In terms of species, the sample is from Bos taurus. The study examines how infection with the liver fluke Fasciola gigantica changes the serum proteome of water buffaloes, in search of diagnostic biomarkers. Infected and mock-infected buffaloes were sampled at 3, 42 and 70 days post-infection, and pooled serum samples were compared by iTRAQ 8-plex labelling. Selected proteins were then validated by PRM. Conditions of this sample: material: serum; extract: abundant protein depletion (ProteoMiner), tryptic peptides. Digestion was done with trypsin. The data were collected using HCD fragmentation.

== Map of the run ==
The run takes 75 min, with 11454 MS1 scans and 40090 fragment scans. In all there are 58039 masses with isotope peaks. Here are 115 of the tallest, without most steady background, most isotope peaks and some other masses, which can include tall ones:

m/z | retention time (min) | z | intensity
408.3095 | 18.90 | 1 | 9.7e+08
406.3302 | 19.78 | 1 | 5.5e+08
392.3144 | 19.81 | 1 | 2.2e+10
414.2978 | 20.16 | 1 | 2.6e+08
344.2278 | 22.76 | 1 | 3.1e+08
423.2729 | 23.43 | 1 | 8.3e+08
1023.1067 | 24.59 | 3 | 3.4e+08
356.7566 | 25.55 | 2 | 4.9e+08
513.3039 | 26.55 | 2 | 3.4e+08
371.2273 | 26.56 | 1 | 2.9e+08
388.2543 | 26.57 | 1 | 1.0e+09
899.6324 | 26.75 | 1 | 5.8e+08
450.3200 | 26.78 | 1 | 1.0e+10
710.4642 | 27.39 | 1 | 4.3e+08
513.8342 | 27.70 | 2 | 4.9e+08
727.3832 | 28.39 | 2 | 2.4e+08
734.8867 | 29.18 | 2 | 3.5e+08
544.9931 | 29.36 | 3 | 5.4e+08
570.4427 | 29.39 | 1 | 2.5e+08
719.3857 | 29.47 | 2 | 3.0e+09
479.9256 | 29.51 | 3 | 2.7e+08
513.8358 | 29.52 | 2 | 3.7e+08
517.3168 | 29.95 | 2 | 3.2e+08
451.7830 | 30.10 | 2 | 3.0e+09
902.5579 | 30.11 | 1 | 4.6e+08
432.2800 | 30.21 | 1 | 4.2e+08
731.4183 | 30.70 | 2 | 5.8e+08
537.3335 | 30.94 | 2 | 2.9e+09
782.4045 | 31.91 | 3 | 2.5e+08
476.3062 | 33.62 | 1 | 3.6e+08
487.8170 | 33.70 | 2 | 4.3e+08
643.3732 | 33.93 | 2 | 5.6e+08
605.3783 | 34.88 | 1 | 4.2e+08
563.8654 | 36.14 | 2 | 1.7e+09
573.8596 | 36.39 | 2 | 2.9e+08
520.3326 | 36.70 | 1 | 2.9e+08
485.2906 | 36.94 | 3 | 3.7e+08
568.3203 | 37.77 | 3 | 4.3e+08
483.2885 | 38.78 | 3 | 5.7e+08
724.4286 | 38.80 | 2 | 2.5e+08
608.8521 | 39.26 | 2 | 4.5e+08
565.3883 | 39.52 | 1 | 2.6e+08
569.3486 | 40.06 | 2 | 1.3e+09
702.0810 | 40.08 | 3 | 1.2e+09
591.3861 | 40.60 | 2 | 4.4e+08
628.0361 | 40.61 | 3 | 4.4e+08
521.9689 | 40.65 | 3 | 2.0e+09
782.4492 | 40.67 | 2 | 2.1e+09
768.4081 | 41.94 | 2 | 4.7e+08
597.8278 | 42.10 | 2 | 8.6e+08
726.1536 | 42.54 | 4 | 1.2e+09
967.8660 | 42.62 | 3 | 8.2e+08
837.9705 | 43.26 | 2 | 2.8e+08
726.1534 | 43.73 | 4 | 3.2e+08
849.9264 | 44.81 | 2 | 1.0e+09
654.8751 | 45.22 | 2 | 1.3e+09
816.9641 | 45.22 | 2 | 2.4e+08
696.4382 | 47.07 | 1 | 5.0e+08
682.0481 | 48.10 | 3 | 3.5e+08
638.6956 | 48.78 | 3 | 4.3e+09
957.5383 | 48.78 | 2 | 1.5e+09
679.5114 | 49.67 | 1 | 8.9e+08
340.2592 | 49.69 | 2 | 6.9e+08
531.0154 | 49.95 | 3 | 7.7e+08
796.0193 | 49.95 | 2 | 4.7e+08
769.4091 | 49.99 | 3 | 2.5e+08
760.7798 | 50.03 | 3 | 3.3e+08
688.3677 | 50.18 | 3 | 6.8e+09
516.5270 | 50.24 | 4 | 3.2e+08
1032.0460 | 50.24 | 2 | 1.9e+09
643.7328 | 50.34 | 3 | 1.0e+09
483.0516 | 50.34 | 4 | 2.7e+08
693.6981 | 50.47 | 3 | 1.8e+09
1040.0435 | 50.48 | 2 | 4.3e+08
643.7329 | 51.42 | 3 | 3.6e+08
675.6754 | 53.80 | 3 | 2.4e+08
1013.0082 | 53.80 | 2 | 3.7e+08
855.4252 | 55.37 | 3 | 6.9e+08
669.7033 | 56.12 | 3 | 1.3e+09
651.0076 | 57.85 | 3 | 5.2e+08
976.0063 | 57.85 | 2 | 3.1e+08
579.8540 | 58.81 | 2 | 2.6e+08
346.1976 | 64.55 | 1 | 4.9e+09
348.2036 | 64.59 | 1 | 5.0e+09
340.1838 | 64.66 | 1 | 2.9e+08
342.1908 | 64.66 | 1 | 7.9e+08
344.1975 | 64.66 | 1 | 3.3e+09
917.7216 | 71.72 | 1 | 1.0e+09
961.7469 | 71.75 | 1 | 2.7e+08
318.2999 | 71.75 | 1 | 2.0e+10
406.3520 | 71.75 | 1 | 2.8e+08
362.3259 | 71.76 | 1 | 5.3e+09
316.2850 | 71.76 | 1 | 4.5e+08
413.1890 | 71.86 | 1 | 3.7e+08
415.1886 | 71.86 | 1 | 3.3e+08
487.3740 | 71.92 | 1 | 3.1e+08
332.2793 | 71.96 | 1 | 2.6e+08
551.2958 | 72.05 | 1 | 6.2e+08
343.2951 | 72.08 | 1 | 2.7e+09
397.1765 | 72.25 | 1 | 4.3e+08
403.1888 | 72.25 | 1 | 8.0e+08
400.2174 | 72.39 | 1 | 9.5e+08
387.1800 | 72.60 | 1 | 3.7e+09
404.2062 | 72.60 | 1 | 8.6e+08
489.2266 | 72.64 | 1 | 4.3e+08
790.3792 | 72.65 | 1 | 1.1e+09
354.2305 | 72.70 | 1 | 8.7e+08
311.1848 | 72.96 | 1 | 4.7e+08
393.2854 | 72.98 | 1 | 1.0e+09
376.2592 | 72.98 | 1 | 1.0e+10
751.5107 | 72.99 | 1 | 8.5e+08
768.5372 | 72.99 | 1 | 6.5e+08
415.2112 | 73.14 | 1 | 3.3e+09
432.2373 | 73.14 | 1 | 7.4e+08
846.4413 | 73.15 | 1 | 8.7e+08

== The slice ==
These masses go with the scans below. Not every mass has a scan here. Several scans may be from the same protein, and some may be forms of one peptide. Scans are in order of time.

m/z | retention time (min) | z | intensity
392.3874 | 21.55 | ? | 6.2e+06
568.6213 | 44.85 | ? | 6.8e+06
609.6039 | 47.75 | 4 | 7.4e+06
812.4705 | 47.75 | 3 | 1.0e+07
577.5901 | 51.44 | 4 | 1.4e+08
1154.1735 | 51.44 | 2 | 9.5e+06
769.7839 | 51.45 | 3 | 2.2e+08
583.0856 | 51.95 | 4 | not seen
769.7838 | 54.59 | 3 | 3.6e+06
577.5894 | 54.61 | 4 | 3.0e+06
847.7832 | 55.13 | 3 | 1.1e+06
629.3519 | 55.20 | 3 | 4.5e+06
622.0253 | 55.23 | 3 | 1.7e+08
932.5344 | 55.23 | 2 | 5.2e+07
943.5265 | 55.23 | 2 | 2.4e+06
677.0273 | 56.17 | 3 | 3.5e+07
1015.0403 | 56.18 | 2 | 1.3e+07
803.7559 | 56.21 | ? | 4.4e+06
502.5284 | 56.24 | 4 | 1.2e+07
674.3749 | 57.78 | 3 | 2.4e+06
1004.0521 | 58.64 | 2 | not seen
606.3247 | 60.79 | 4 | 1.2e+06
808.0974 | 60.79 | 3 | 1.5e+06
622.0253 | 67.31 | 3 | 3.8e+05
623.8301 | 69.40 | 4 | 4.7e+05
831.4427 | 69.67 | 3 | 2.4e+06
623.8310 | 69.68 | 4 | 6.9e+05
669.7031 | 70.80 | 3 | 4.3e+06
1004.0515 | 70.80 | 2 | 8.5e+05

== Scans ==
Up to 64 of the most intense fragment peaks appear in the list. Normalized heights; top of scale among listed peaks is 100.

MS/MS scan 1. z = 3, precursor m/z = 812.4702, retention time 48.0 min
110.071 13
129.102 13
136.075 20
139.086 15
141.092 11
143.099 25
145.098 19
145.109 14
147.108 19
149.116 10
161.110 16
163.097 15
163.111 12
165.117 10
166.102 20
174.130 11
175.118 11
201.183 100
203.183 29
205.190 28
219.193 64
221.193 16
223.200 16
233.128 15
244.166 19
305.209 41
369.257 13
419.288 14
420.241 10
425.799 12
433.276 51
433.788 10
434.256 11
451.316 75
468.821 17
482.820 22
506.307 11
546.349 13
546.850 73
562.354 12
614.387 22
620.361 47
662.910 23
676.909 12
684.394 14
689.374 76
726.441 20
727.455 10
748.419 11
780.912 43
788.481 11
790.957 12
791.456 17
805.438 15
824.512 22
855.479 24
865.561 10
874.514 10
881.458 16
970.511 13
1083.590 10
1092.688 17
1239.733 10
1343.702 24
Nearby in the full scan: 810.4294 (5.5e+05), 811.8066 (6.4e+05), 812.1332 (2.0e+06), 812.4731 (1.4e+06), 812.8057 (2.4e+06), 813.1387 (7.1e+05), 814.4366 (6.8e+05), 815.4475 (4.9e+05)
Labelled peaks: y1+ (451.316), y3+ (726.441), y4+ (855.479), y5+ (970.511), y6+ (1083.590), y8+ (1343.702), b2+ (865.561), b3++ (482.820), b4+ (1092.688), b4++ (546.850), b6++ (676.909), b8++ (790.957), y2-NH3+ (562.354), imm Y (136.075), intact tag (305.209), b8++ isotope (791.456)
Possible identities:
* (+304.21)-QK(+304.21)VQPYLDEFQK(+304.21)	99%
From: Apolipoprotein A-I (APOA1, P15497, Bos taurus)

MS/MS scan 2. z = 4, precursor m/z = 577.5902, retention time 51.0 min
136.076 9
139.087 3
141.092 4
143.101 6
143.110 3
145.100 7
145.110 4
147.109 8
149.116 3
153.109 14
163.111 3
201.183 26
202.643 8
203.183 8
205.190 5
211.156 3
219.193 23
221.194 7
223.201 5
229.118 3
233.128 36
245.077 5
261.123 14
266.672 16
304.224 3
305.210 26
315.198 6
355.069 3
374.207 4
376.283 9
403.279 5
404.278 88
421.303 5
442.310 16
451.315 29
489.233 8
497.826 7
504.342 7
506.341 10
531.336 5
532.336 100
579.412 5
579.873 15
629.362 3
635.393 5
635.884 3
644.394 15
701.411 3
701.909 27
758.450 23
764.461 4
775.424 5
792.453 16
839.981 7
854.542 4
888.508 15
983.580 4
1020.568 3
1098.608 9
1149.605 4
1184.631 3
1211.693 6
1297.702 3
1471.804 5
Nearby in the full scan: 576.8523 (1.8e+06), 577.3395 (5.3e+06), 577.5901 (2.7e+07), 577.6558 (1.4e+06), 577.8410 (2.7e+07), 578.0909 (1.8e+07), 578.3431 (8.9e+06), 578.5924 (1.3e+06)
Labelled peaks: y1+ (451.315), y2++ (442.310), y3++ (506.341), y4++ (579.873), y5++ (644.394), y6++ (701.909), y7++ (758.450), y8++ (839.981), y9++ (888.508), b1+ (404.278), b2+ (532.336), b4+ (792.453), b6+ (1020.568), b7+ (1149.605), y3-NH3++ (497.826), y5-H2O++ (635.393), y5-NH3++ (635.884), b4-NH3+ (775.424), a1+ (376.283), a2+ (504.342), a4+ (764.461), int. LD (229.118), int. PY-CO (233.128), int. DE (245.077), int. PY (261.123), int. PYL (374.207), int. PYLD (489.233), imm Y (136.076), intact tag (305.210)
Possible identities:
* (+304.21)-VQPYLDEFQK(+304.21)K(+304.21)	99%
From: Apolipoprotein A-I (APOA1, P15497, Bos taurus)

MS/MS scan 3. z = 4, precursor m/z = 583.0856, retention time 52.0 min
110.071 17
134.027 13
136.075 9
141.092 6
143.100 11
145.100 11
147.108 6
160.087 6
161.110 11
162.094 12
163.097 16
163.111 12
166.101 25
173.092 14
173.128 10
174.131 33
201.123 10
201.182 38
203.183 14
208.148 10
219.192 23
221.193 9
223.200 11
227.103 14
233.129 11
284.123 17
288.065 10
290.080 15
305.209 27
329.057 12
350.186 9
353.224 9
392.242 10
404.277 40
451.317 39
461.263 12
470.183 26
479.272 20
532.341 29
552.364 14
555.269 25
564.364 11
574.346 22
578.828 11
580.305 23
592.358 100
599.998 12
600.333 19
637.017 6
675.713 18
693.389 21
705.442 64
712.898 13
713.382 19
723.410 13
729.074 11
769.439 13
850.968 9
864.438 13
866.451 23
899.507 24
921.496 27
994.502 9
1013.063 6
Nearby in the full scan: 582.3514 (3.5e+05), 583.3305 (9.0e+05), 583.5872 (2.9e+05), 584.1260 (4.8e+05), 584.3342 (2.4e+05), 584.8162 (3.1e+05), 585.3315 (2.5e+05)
Compared with scan 2, the neutral mass is about 21.98 Da heavier. Recurring here: that scan's b1+, b2+ and y1+. Shifted by that mass, divided by the ion's charge: that scan's y6++ to 712.898, y7++ to 769.439, y8++ to 850.968, y9++ to 899.507.
Labelled peaks: y1+ (451.317), y6++ (712.898), y7++ (769.439), y8++ (850.968), y9++ (899.507), y9+++ (599.998), b1+ (404.277), b2+ (532.341), precursor-NH3++++ (578.828), imm Y (136.075), intact tag (305.209), y9+++ isotope (600.333)
Possible identities:
* (+304.21)-VQPYLDEFQK(+304.21)K(+304.21) + a sodium ion in place of a proton (+21.982 Da) (site open)	90%
From: Apolipoprotein A-I (APOA1, P15497, Bos taurus)

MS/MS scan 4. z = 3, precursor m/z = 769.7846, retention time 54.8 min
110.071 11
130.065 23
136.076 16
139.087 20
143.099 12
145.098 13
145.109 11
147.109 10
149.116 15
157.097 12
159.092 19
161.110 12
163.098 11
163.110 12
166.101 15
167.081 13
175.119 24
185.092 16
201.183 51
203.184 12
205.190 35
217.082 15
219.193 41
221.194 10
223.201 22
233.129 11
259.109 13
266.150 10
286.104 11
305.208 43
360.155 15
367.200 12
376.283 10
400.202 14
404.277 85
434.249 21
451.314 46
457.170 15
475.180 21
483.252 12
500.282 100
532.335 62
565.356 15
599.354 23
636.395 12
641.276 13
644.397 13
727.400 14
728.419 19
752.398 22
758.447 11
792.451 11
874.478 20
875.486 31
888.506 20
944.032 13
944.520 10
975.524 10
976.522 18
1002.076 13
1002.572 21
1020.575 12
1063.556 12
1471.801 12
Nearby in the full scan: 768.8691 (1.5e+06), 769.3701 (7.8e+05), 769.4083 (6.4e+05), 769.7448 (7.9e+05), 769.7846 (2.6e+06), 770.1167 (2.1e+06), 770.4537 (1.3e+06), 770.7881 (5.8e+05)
Same neutral mass as scan 2, in a different charge state, but 4 min later. Recurring here: that scan's b1+, b2+, b4+, y1+, y5++, y7++ and y9++.
Labelled peaks: y1+ (451.314), y5++ (644.397), y7++ (758.447), y9++ (888.506), b1+ (404.277), b2+ (532.335), b4+ (792.451), a1+ (376.283), imm Y (136.076), intact tag (305.208)
Possible identities:
* (+304.21)-VQPYLDEFQK(+304.21)K(+304.21)	99%
From: Apolipoprotein A-I (APOA1, P15497, Bos taurus)

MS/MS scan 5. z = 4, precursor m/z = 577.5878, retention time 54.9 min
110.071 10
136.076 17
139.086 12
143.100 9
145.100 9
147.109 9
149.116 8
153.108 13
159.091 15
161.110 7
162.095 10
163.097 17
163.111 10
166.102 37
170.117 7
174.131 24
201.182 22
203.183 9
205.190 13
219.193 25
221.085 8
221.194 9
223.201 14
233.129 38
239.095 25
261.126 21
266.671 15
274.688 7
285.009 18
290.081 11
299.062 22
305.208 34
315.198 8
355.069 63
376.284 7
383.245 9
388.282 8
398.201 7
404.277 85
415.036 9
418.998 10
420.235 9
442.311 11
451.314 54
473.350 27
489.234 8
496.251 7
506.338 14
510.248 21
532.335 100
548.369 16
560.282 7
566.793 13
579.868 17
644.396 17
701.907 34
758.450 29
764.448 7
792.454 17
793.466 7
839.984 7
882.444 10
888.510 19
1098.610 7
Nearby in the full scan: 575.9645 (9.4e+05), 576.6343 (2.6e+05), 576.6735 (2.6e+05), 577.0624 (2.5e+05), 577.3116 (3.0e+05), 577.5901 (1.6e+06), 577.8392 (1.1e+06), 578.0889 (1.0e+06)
Same precursor as scan 2, but 4 min later. Shared peaks include scan 2's y2++, y3++, y4++, y5++, y6++, y7++, y8++ and y9++.
Labelled peaks: y1+ (451.314), y2++ (442.311), y3++ (506.338), y4++ (579.868), y5++ (644.396), y6++ (701.907), y7++ (758.450), y8++ (839.984), y9++ (888.510), b1+ (404.277), b2+ (532.335), b4+ (792.454), a1+ (376.284), int. PYLD (489.234), imm Y (136.076), intact tag (305.208)
Possible identities:
* (+304.21)-VQPYLDEFQK(+304.21)K(+304.21)	99%
From: Apolipoprotein A-I (APOA1, P15497, Bos taurus)

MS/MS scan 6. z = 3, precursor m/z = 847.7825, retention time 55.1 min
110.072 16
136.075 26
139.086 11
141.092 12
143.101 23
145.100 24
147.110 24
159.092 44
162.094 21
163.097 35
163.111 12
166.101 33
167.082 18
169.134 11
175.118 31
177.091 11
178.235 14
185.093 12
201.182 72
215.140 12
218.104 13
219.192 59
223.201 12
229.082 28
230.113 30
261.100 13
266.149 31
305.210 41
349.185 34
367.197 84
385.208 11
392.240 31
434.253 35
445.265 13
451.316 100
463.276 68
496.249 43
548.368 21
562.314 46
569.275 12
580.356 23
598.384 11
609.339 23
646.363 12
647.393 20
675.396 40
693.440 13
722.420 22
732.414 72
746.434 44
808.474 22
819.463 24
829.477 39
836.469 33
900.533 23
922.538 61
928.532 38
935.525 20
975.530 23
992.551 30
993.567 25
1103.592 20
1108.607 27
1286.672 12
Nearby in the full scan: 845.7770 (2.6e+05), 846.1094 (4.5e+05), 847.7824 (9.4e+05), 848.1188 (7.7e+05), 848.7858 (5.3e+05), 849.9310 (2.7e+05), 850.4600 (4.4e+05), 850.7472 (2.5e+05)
Labelled peaks: y1+ (451.316), y2+ (580.356), y3+ (693.440), y6+ (1108.607), b1+ (434.253), b2+ (562.314), b3+ (675.396), b4+ (732.414), b5+ (829.477), b6+ (928.532), b9+ (1286.672), a3+ (647.393), imm W (159.092), intact tag (305.210)
Possible identities:
* (+304.21)-EQLGPVTQEFWDNLEK(+304.21)	98%
From: Apolipoprotein A-I (APOA1, P15497, Bos taurus)

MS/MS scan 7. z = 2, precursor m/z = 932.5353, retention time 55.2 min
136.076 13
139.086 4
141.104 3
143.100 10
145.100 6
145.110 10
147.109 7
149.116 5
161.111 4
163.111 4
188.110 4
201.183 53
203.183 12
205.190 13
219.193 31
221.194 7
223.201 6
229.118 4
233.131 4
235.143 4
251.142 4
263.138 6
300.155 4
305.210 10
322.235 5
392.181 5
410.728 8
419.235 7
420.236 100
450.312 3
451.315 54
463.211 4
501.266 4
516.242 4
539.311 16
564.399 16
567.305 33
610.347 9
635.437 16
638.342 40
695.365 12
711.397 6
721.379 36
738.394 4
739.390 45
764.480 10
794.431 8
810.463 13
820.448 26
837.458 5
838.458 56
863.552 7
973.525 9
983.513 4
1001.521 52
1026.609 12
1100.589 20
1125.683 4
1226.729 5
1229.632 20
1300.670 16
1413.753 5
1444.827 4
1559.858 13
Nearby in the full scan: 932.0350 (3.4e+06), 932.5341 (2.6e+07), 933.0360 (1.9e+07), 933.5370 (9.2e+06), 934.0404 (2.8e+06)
Labelled peaks: y1+ (451.315), y2+ (564.399), y3+ (635.437), y4+ (764.480), y5+ (863.552), y6+ (1026.609), y7+ (1125.683), y8+ (1226.729), y10+ (1444.827), b1+ (420.236), b2+ (567.305), b3+ (638.342), b4+ (739.390), b5+ (838.458), b6+ (1001.521), b7+ (1100.589), b8+ (1229.632), b9+ (1300.670), b10+ (1413.753), b4-H2O+ (721.379), b5-H2O+ (820.448), b6-H2O+ (983.513), a2+ (539.311), a3+ (610.347), a4+ (711.397), a5+ (810.463), a6+ (973.525), int. VE (229.118), int. VY-CO (235.143), int. VY (263.138), int. VEA (300.155), int. YVE (392.181), imm Y (136.076), intact tag (305.210)
Possible identities:
* (+304.21)-DFATVYVEAIK(+304.21)	99%
From: Apolipoprotein A-I (APOA1, P15497, Bos taurus)

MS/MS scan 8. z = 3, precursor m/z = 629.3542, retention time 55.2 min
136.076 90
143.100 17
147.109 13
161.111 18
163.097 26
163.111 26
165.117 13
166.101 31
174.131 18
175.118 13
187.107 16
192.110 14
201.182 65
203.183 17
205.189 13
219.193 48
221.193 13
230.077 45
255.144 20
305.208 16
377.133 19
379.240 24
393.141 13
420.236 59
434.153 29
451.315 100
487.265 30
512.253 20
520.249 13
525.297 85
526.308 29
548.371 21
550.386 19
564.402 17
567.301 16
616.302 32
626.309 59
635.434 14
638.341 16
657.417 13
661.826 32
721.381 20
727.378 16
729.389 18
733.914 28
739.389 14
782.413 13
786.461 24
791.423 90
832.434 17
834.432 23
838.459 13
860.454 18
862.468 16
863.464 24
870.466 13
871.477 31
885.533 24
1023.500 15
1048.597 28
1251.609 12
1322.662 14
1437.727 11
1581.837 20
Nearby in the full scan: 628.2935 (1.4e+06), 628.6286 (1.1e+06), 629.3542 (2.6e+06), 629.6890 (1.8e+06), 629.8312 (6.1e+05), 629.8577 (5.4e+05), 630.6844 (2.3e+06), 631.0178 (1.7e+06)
Relative to scan 7, the neutral mass is about 21.98 Da heavier. Recurring here: that scan's b1+, b2+, b3+, b4+, b5+, y1+, y2+ and y3+. Shifted by that mass: that scan's b8+ to 1251.609, b9+ to 1322.662, y4+ to 786.461, y5+ to 885.533, y6+ to 1048.597.
Labelled peaks: y1+ (451.315), y2+ (564.402), y3+ (635.434), y4+ (786.461), y5+ (885.533), y6+ (1048.597), y10++ (733.914), b1+ (420.236), b2+ (567.301), b3+ (638.341), b4+ (739.389), b5+ (838.459), b8+ (1251.609), b9+ (1322.662), b4-H2O+ (721.381), imm Y (136.076)
Possible identities:
* (+304.21)-DFATVYVEAIK(+304.21) plus a sodium ion in place of a proton (+21.982 Da), site not determined	90%
From: Apolipoprotein A-I (APOA1, P15497, Bos taurus)

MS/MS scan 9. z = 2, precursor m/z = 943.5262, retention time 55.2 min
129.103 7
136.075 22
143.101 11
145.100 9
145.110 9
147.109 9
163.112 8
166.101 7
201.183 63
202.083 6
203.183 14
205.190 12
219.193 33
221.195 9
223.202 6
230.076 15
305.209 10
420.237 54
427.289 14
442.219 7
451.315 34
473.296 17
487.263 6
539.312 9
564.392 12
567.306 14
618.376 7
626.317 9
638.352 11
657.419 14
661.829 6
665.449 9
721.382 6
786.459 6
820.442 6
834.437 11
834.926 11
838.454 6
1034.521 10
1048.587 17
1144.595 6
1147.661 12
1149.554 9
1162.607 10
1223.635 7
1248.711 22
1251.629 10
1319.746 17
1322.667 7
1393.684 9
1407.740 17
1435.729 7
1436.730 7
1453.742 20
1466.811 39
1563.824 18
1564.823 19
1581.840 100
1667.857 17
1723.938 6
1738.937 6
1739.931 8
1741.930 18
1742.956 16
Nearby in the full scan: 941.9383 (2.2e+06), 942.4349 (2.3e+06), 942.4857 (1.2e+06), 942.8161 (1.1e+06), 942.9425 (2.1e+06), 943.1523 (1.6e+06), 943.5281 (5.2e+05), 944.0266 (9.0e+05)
Same neutral mass as scan 8, in a different charge state and at about the same time. Shared peaks include scan 8's b3+, b5+, b8+, b9+, y1+, y2+, y4+ and y6+.
Labelled peaks: y1+ (451.315), y2+ (564.392), y4+ (786.459), y6+ (1048.587), y7+ (1147.661), y8+ (1248.711), y9+ (1319.746), y10+ (1466.811), b1+ (420.237), b2+ (567.306), b3+ (638.352), b5+ (838.454), b8+ (1251.629), b9+ (1322.667), b10+ (1435.729), b4-H2O+ (721.382), b5-H2O+ (820.442), a2+ (539.312), a10+ (1407.740), imm Y (136.075), intact tag (305.209), b10+ isotope (1436.730)
Possible identities:
* (+304.21)-DFATVYVEAIK(+304.21) plus a sodium ion in place of a proton (+21.982 Da), site not determined	90%
From: Apolipoprotein A-I (APOA1, P15497, Bos taurus)

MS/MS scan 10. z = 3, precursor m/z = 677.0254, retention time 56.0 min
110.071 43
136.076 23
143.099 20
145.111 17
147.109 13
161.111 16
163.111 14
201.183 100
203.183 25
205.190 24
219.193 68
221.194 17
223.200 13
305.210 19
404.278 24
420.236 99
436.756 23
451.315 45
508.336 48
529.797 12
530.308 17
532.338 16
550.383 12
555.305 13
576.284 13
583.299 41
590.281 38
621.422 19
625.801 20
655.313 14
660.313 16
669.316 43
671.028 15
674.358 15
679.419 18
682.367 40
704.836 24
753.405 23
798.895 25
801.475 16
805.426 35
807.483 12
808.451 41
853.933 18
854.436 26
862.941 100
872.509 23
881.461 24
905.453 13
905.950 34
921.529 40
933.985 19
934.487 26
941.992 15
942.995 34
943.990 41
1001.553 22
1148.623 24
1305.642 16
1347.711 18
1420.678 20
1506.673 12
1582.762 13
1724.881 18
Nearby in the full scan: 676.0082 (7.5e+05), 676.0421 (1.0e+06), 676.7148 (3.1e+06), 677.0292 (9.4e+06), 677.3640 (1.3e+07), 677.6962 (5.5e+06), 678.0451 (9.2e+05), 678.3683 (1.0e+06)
Labelled peaks: none made
Possible identities: no peptide assigned

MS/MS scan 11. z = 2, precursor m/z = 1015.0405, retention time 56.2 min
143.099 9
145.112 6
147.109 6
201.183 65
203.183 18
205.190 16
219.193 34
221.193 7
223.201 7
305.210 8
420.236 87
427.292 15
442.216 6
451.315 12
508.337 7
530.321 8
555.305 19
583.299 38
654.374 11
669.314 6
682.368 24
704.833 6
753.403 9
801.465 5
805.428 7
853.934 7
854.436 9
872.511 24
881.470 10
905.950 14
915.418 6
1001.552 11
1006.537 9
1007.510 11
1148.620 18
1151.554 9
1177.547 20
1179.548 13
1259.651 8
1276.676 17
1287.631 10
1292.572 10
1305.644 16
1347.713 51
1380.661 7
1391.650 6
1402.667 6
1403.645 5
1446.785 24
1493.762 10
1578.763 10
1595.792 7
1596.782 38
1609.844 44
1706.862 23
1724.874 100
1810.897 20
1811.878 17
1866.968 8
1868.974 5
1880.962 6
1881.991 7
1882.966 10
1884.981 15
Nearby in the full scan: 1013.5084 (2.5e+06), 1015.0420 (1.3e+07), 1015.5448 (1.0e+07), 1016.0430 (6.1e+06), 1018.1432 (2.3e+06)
Labelled peaks: y1+ (451.315), y2+ (508.337), y7+ (1001.552), y8+ (1148.620), y9+ (1276.676), y10+ (1347.713), y11+ (1446.785), y12+ (1609.844), y12++ (805.428), b1+ (420.236), b2+ (583.299), b3+ (682.368), b4+ (753.403), b5+ (881.470), b7+ (1179.548), b12+ (1578.763), y9-NH3+ (1259.651), b10-NH3+ (1391.650), a2+ (555.305), a3+ (654.374), a7+ (1151.554), precursor-NH3++ (1006.537), intact tag (305.210)
Possible identities:
* (+304.21)-DYVAQFEASALGK(+304.21) + a sodium ion in place of a proton (+21.982 Da) (site open)	90%
From: Apolipoprotein A-I (APOA1, P15497, Bos taurus)

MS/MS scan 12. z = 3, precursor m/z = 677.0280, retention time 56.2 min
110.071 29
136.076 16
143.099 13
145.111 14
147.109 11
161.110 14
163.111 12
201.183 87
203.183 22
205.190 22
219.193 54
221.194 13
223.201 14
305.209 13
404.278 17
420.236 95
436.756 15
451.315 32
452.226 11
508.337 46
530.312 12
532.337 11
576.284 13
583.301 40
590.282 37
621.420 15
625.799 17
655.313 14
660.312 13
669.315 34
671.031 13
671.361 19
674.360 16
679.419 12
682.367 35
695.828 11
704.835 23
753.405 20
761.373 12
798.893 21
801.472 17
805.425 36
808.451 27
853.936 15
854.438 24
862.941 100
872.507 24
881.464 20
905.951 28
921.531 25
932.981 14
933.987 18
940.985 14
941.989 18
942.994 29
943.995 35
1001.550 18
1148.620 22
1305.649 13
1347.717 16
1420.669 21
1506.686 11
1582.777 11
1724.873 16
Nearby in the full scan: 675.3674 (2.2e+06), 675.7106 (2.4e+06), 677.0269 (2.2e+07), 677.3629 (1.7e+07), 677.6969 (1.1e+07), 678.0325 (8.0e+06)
The same neutral mass and time as scan 11, whose b3+, b4+, b5+, y2+, y7+, y8+, y10+ and y12++ are here too. So this is probably the same peptide, although on its own this scan gives no match.
Labelled peaks: none made
Possible identities: unassigned

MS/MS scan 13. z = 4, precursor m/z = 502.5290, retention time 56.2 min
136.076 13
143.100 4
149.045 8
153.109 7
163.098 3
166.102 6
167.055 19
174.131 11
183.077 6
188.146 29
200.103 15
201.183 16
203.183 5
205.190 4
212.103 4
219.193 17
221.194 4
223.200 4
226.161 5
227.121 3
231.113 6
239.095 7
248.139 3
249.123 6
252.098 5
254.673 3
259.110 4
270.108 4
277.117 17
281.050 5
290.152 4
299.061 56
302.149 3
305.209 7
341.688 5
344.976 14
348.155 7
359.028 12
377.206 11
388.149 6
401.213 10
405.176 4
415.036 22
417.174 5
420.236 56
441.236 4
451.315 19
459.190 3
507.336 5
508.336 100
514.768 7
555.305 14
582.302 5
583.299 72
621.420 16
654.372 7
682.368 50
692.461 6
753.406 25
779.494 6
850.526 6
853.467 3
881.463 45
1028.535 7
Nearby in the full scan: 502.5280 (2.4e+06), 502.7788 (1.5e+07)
Relative to scan 11, this peptide measures about 21.98 Da lighter. The peaks in common include scan 11's b1+, b2+, b3+, b4+, b5+, y1+ and y2+.
Labelled peaks: y1+ (451.315), y1++ (226.161), y2+ (508.336), y2++ (254.673), y3+ (621.420), y4+ (692.461), y5+ (779.494), y6+ (850.526), b1+ (420.236), b2+ (583.299), b3+ (682.368), b4+ (753.406), b5+ (881.463), b6+ (1028.535), a2+ (555.305), a3+ (654.372), a5+ (853.467), int. AQ (200.103), int. FE-CO (249.123), int. FE (277.117), int. FEA (348.155), int. QFE (405.176), imm Y (136.076), intact tag (305.209)
Possible identities:
* (+304.21)-DYVAQFEASALGK(+304.21)	99%
From: Apolipoprotein A-I (APOA1, P15497, Bos taurus)

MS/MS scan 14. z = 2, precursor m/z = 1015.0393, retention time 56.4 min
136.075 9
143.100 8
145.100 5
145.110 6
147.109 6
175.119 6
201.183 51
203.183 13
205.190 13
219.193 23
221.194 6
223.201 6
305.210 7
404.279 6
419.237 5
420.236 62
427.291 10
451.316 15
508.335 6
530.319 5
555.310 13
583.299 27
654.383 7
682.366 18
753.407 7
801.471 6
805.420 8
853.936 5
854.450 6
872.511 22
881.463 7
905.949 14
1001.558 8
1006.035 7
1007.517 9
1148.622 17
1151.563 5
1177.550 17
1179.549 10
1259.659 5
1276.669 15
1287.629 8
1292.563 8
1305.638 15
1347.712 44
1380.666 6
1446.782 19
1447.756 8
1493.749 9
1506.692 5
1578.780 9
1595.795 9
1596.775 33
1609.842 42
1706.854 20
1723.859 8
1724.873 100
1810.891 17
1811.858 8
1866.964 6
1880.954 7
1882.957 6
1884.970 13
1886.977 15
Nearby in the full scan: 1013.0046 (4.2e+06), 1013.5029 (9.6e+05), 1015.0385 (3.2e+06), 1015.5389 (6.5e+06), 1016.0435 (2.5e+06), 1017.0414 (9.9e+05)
The same precursor as scan 11 and at about the same time. Shared peaks include scan 11's y2+, y7+, y8+, y9+, y10+, y11+, y12+ and y12++.
Labelled peaks: y1+ (451.316), y2+ (508.335), y7+ (1001.558), y8+ (1148.622), y9+ (1276.669), y10+ (1347.712), y11+ (1446.782), y12+ (1609.842), y12++ (805.420), b1+ (420.236), b2+ (583.299), b3+ (682.366), b4+ (753.407), b5+ (881.463), b7+ (1179.549), b12+ (1578.780), y9-NH3+ (1259.659), a2+ (555.310), a3+ (654.383), a7+ (1151.563), precursor-H2O++ (1006.035), imm Y (136.075), intact tag (305.210)
Possible identities:
* (+304.21)-DYVAQFEASALGK(+304.21) with a sodium ion in place of a proton (+21.982 Da); the site is not settled	90%
From: Apolipoprotein A-I (APOA1, P15497, Bos taurus)

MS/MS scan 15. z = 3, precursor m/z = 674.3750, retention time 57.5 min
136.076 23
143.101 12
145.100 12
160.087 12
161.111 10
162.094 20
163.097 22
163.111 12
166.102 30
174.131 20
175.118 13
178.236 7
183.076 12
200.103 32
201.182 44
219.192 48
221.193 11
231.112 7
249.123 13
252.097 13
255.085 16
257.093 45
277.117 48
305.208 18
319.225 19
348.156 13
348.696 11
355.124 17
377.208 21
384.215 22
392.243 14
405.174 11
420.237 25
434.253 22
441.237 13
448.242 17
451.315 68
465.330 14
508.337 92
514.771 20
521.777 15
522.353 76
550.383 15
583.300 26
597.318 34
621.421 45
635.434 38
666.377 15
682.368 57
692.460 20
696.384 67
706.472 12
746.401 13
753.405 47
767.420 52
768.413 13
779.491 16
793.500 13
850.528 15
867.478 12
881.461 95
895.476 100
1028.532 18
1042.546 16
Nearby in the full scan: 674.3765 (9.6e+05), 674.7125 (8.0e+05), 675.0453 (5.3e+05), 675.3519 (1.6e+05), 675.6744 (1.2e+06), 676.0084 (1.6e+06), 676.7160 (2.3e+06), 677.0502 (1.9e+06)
Labelled peaks: none made
Possible identities: unidentified

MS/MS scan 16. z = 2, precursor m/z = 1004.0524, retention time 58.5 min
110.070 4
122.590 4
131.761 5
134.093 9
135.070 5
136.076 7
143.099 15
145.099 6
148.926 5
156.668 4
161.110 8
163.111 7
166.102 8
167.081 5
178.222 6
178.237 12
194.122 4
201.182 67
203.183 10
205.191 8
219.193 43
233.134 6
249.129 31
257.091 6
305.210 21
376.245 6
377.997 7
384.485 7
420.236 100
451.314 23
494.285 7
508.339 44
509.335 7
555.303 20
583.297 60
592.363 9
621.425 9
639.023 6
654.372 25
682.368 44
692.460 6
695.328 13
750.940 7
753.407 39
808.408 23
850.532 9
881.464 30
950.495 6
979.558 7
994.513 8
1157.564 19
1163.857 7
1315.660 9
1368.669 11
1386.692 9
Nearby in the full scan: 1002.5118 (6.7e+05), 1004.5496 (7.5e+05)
Same neutral mass as scan 13, in a different charge state, but 2 min later. Recurring here: scan 13's b3+, b4+, b5+, y1+, y2+, y3+, y4+ and y6+.
Labelled peaks: y1+ (451.314), y2+ (508.339), y3+ (621.425), y4+ (692.460), y6+ (850.532), y7+ (979.558), b1+ (420.236), b2+ (583.297), b3+ (682.368), b4+ (753.407), b5+ (881.464), b7+ (1157.564), b9+ (1315.660), b10+ (1386.692), b10-H2O+ (1368.669), a2+ (555.303), a3+ (654.372), imm Y (136.076), intact tag (305.210)
Possible identities:
* (+304.21)-DYVAQFEASALGK(+304.21)	99%
From: Apolipoprotein A-I (APOA1, P15497, Bos taurus)

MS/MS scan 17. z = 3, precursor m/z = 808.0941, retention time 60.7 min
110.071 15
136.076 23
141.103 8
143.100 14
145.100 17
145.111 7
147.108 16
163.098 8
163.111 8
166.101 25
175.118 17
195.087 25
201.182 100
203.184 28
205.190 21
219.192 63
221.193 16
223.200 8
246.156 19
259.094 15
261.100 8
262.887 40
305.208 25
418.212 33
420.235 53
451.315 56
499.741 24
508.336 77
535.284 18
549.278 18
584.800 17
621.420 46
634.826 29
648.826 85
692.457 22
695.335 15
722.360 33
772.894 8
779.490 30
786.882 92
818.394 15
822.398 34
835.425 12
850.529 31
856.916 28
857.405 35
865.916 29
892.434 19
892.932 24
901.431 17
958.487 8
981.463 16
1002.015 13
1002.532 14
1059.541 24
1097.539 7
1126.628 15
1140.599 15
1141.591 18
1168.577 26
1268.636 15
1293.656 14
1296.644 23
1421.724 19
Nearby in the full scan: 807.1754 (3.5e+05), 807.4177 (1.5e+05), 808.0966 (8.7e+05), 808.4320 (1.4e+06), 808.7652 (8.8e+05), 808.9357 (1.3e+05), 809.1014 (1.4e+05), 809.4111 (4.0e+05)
Against scan 16, the neutral mass is about 415.17 Da heavier. The peaks in common include scan 16's b1+, y1+, y2+, y3+, y4+ and y6+. Shifted by that mass: that scan's b3+ to 1097.539 (b7+ here), b4+ to 1168.577 (b8+ here), b5+ to 1296.644 (b9+ here).
Labelled peaks: y1+ (451.315), y2+ (508.336), y3+ (621.420), y4+ (692.457), y5+ (779.490), y6+ (850.529), y8+ (1126.628), y16++ (1002.015), b1+ (420.235), b5+ (835.425), b5++ (418.212), b6++ (499.741), b7+ (1097.539), b7++ (549.278), b8+ (1168.577), b8++ (584.800), b9+ (1296.644), b9++ (648.826), b10++ (722.360), b11++ (786.882), b12++ (822.398), b13++ (865.916), b14++ (901.431), y2-NH3++ (246.156), b5-NH3+ (818.394), b6-NH3+ (981.463), b13-H2O++ (856.916), b13-NH3++ (857.405), b14-H2O++ (892.434), b14-NH3++ (892.932), imm Y (136.076), intact tag (305.208)
Possible identities:
* (+304.21)-DSGRDYVAQFEASALGK(+304.21)	99%
From: Apolipoprotein A-I (APOA1, P15497, Bos taurus)

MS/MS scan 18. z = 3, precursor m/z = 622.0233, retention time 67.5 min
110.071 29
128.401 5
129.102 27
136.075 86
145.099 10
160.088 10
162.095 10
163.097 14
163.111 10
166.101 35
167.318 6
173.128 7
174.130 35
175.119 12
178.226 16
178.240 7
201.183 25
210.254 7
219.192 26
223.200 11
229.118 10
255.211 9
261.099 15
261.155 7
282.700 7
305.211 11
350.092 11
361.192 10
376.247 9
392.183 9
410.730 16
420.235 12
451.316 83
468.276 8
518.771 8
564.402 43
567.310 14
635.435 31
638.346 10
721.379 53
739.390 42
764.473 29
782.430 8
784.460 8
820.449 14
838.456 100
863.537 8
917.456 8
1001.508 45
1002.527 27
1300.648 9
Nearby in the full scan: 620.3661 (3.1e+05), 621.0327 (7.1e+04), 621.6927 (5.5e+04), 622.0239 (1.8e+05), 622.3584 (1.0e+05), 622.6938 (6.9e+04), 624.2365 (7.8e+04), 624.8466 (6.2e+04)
Same neutral mass as scan 7, in a different charge state, but 12 min later. Shared peaks include scan 7's b5+, b6+, b9+, y1+, y2+, y3+, y4+ and y5+.
Labelled peaks: y1+ (451.316), y2+ (564.402), y2++ (282.700), y3+ (635.435), y4+ (764.473), y5+ (863.537), b1+ (420.235), b2+ (567.310), b3+ (638.346), b4+ (739.390), b5+ (838.456), b6+ (1001.508), b9+ (1300.648), b4-H2O+ (721.379), b5-H2O+ (820.449), int. VE (229.118), imm Y (136.075), intact tag (305.211)
Possible identities:
* (+304.21)-DFATVYVEAIK(+304.21)	99%
From: Apolipoprotein A-I (APOA1, P15497, Bos taurus)

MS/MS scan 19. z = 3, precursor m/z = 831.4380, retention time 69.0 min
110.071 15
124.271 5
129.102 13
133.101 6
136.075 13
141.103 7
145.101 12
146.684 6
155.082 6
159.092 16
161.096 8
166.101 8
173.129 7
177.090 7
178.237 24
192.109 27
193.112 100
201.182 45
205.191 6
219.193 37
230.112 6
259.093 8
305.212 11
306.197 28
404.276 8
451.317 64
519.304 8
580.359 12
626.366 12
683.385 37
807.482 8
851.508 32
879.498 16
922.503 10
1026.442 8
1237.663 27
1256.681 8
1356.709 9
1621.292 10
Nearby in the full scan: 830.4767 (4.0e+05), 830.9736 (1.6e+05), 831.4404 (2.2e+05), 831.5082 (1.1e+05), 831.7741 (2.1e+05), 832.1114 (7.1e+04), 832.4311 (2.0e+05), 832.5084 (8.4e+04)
Relative to scan 6, the neutral mass is about 49.03 Da lighter. The peaks in common include scan 6's y1+ and y2+. Shifted by that mass: scan 6's b3+ to 626.366 (b5+ here), b4+ to 683.385 (b6+ here), b6+ to 879.498 (b8+ here), b9+ to 1237.663 (b11+ here).
Labelled peaks: y1+ (451.317), y2+ (580.359), y4+ (807.482), y5+ (922.503), b3++ (193.112), b5+ (626.366), b6+ (683.385), b8+ (879.498), b11+ (1237.663), a8+ (851.508), int. GP (155.082), int. TQ (230.112), imm W (159.092), intact tag (305.212)
Possible identities:
* VREQLGPVTQEFWDNLEK(+304.21)	99%
From: Apolipoprotein A-I (APOA1, P15497, Bos taurus)

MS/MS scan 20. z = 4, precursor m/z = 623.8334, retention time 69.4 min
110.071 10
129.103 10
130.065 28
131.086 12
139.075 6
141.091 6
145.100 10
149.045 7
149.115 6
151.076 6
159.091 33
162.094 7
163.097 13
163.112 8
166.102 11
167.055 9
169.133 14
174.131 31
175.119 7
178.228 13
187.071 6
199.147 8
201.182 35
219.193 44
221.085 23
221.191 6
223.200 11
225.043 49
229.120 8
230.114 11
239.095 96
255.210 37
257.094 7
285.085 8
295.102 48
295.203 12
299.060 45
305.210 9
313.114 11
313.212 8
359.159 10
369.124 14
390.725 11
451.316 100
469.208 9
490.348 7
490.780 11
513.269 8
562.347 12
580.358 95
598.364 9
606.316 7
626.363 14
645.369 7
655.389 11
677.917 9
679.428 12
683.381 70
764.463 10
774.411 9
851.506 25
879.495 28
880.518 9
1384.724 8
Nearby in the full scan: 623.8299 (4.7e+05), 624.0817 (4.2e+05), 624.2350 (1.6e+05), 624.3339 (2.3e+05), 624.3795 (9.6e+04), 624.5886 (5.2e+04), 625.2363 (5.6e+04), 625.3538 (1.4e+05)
The same neutral mass as scan 19, in a different charge state and at about the same time. The peaks in common include scan 19's b5+, b6+, b8+, y1+ and y2+.
Labelled peaks: y1+ (451.316), y2+ (580.358), b4+ (513.269), b5+ (626.363), b6+ (683.381), b7++ (390.725), b8+ (879.495), b9++ (490.780), b12+ (1384.724), y2-H2O+ (562.347), a5+ (598.364), a6+ (655.389), a8+ (851.506), imm W (159.091), intact tag (305.210)
Possible identities:
* VREQLGPVTQEFWDNLEK(+304.21)	99%
From: Apolipoprotein A-I (APOA1, P15497, Bos taurus)

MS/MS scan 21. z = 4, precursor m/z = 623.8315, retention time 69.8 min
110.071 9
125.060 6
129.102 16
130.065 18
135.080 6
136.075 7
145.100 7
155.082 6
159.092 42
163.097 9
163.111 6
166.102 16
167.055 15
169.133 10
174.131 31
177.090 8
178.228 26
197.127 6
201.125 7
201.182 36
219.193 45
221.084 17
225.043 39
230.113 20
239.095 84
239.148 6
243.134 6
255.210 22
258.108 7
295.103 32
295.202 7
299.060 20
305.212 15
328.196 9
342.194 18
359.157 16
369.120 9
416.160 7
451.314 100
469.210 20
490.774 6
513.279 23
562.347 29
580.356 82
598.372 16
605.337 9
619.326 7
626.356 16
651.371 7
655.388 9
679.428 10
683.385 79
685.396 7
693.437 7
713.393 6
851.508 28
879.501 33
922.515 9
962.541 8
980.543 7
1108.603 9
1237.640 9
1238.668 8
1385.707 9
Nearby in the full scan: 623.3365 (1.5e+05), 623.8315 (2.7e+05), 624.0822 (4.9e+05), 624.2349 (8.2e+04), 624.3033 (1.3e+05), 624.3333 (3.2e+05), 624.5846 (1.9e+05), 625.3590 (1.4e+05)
The same neutral mass as scan 19, at another charge. Shared peaks include that scan's b5+, b6+, b8+, b11+, y1+, y2+ and y5+.
Labelled peaks: y1+ (451.314), y2+ (580.356), y3+ (693.437), y5+ (922.515), b4+ (513.279), b5+ (626.356), b6+ (683.385), b6++ (342.194), b8+ (879.501), b9+ (980.543), b9++ (490.774), b10+ (1108.603), b11+ (1237.640), b11++ (619.326), y2-H2O+ (562.347), b2-NH3+ (239.148), b9-H2O+ (962.541), a8+ (851.508), int. PV-CO (169.133), int. PV (197.127), int. TQ (230.113), int. LE (243.134), int. EQ (258.108), imm W (159.092), intact tag (305.212)
Possible identities:
* VREQLGPVTQEFWDNLEK(+304.21)	99%
From: Apolipoprotein A-I (APOA1, P15497, Bos taurus)

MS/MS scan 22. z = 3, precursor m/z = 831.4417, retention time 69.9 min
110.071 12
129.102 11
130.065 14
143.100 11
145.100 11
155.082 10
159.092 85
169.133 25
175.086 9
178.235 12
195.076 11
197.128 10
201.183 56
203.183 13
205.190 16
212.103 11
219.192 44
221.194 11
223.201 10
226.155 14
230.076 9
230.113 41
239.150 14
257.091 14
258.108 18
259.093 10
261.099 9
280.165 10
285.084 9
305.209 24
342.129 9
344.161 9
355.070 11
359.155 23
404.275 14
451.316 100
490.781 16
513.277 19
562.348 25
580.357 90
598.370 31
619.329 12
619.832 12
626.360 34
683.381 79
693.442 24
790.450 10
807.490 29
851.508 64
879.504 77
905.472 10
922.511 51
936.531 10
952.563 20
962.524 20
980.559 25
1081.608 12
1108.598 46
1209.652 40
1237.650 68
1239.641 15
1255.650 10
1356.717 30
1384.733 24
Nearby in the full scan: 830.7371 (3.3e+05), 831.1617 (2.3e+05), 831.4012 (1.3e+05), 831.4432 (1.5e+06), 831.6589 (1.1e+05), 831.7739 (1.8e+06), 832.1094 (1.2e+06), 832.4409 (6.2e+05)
The same neutral mass as scan 20, in a different charge state. Shared peaks include scan 20's b4+, b5+, b6+, b8+, b9++, b12+, y1+ and y2+.
Labelled peaks: y1+ (451.316), y2+ (580.357), y3+ (693.442), y4+ (807.490), y5+ (922.511), y7+ (1255.650), y12++ (905.472), b4+ (513.277), b5+ (626.360), b6+ (683.381), b8+ (879.504), b9+ (980.559), b9++ (490.781), b10+ (1108.598), b11+ (1237.650), b11++ (619.329), b12+ (1384.733), y2-H2O+ (562.348), y4-NH3+ (790.450), b2-NH3+ (239.150), b9-H2O+ (962.524), a8+ (851.508), a11+ (1209.652), a12+ (1356.717), int. GP (155.082), int. PV-CO (169.133), int. PV (197.128), int. TQ-H2O (212.103), int. DN (230.076), int. TQ (230.113), int. EQ (258.108), int. TQE (359.155), imm W (159.092), intact tag (305.209), b11++ isotope (619.832)
Possible identities:
* VREQLGPVTQEFWDNLEK(+304.21)	99%
From: Apolipoprotein A-I (APOA1, P15497, Bos taurus)

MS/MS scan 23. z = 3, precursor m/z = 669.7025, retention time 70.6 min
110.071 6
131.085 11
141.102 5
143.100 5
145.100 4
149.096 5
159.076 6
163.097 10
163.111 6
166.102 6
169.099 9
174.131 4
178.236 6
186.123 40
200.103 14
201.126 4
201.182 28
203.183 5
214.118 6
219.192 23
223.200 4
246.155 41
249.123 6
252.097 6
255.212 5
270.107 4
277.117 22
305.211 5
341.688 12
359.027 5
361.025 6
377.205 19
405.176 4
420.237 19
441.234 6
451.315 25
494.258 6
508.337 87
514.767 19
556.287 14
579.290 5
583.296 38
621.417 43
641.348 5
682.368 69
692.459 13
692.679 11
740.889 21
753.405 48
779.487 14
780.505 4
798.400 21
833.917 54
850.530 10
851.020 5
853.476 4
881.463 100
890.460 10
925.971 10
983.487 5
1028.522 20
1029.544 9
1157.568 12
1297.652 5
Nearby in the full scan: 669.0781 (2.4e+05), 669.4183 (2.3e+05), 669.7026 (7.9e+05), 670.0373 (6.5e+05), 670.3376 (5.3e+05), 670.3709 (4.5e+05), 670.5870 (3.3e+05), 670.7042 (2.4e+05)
Same neutral mass as scan 13, in a different charge state, but 14 min later. The peaks in common include that scan's b5+, b6+, y1+, y2+, y3+, y4+, y5+ and y6+.
Labelled peaks: y1+ (451.315), y2+ (508.337), y3+ (621.417), y4+ (692.459), y5+ (779.487), y6+ (850.530), b1+ (420.237), b2+ (583.296), b3+ (682.368), b4+ (753.405), b5+ (881.463), b6+ (1028.522), b7+ (1157.568), y2-NH3++ (246.155), int. AS (159.076), int. AQ (200.103), int. FE-CO (249.123), int. FE (277.117), int. QFE (405.176), intact tag (305.211)
Possible identities:
* (+304.21)-DYVAQFEASALGK(+304.21)	99%
From: Apolipoprotein A-I (APOA1, P15497, Bos taurus)

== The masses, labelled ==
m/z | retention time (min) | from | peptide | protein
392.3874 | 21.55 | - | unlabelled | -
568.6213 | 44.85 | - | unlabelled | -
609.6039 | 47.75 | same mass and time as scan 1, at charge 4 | (+304.21)-QK(+304.21)VQPYLDEFQK(+304.21) | APOA1
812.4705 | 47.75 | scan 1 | (+304.21)-QK(+304.21)VQPYLDEFQK(+304.21) | APOA1
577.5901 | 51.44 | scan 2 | (+304.21)-VQPYLDEFQK(+304.21)K(+304.21) | APOA1
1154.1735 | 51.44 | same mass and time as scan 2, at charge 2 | (+304.21)-VQPYLDEFQK(+304.21)K(+304.21) | APOA1
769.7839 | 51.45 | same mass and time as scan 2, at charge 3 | (+304.21)-VQPYLDEFQK(+304.21)K(+304.21) | APOA1
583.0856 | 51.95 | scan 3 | (+304.21)-VQPYLDEFQK(+304.21)K(+304.21) and a sodium ion in place of a proton (+21.982 Da), position not fixed by the fragments | APOA1
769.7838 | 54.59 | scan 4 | (+304.21)-VQPYLDEFQK(+304.21)K(+304.21) | APOA1
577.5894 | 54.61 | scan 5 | (+304.21)-VQPYLDEFQK(+304.21)K(+304.21) | APOA1
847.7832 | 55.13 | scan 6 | (+304.21)-EQLGPVTQEFWDNLEK(+304.21) | APOA1
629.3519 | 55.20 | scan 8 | (+304.21)-DFATVYVEAIK(+304.21) with a sodium ion in place of a proton (+21.982 Da) (unlocalised) | APOA1
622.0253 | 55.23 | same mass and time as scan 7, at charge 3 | (+304.21)-DFATVYVEAIK(+304.21) | APOA1
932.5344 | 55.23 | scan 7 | (+304.21)-DFATVYVEAIK(+304.21) | APOA1
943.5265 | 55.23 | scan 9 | (+304.21)-DFATVYVEAIK(+304.21) and a sodium ion in place of a proton (+21.982 Da), position not fixed by the fragments | APOA1
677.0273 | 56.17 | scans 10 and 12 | unlabelled | -
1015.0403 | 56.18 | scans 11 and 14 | (+304.21)-DYVAQFEASALGK(+304.21) with a sodium ion in place of a proton (+21.982 Da); the site is not settled | APOA1
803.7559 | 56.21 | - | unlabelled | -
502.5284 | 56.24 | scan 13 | (+304.21)-DYVAQFEASALGK(+304.21) | APOA1
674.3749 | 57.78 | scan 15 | unlabelled | -
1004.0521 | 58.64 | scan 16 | (+304.21)-DYVAQFEASALGK(+304.21) | APOA1
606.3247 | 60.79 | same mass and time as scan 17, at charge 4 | (+304.21)-DSGRDYVAQFEASALGK(+304.21) | APOA1
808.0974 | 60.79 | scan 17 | (+304.21)-DSGRDYVAQFEASALGK(+304.21) | APOA1
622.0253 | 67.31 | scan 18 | (+304.21)-DFATVYVEAIK(+304.21) | APOA1
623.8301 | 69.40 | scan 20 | VREQLGPVTQEFWDNLEK(+304.21) | APOA1
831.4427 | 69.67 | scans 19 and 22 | VREQLGPVTQEFWDNLEK(+304.21) | APOA1
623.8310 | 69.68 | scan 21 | VREQLGPVTQEFWDNLEK(+304.21) | APOA1
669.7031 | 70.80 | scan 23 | (+304.21)-DYVAQFEASALGK(+304.21) | APOA1
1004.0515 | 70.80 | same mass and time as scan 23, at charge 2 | (+304.21)-DYVAQFEASALGK(+304.21) | APOA1

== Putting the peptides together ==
- Scans 1, 2, 3, 4, 5, 6, 7, 8, 9, 11, 13, 14, 16, 17, 18, 19, 20, 21, 22 and 23: 7 peptides of Apolipoprotein A-I (APOA1, P15497, Bos taurus). These scans cover residues 36-63, 83-100 and 118-130 of its 265 residues.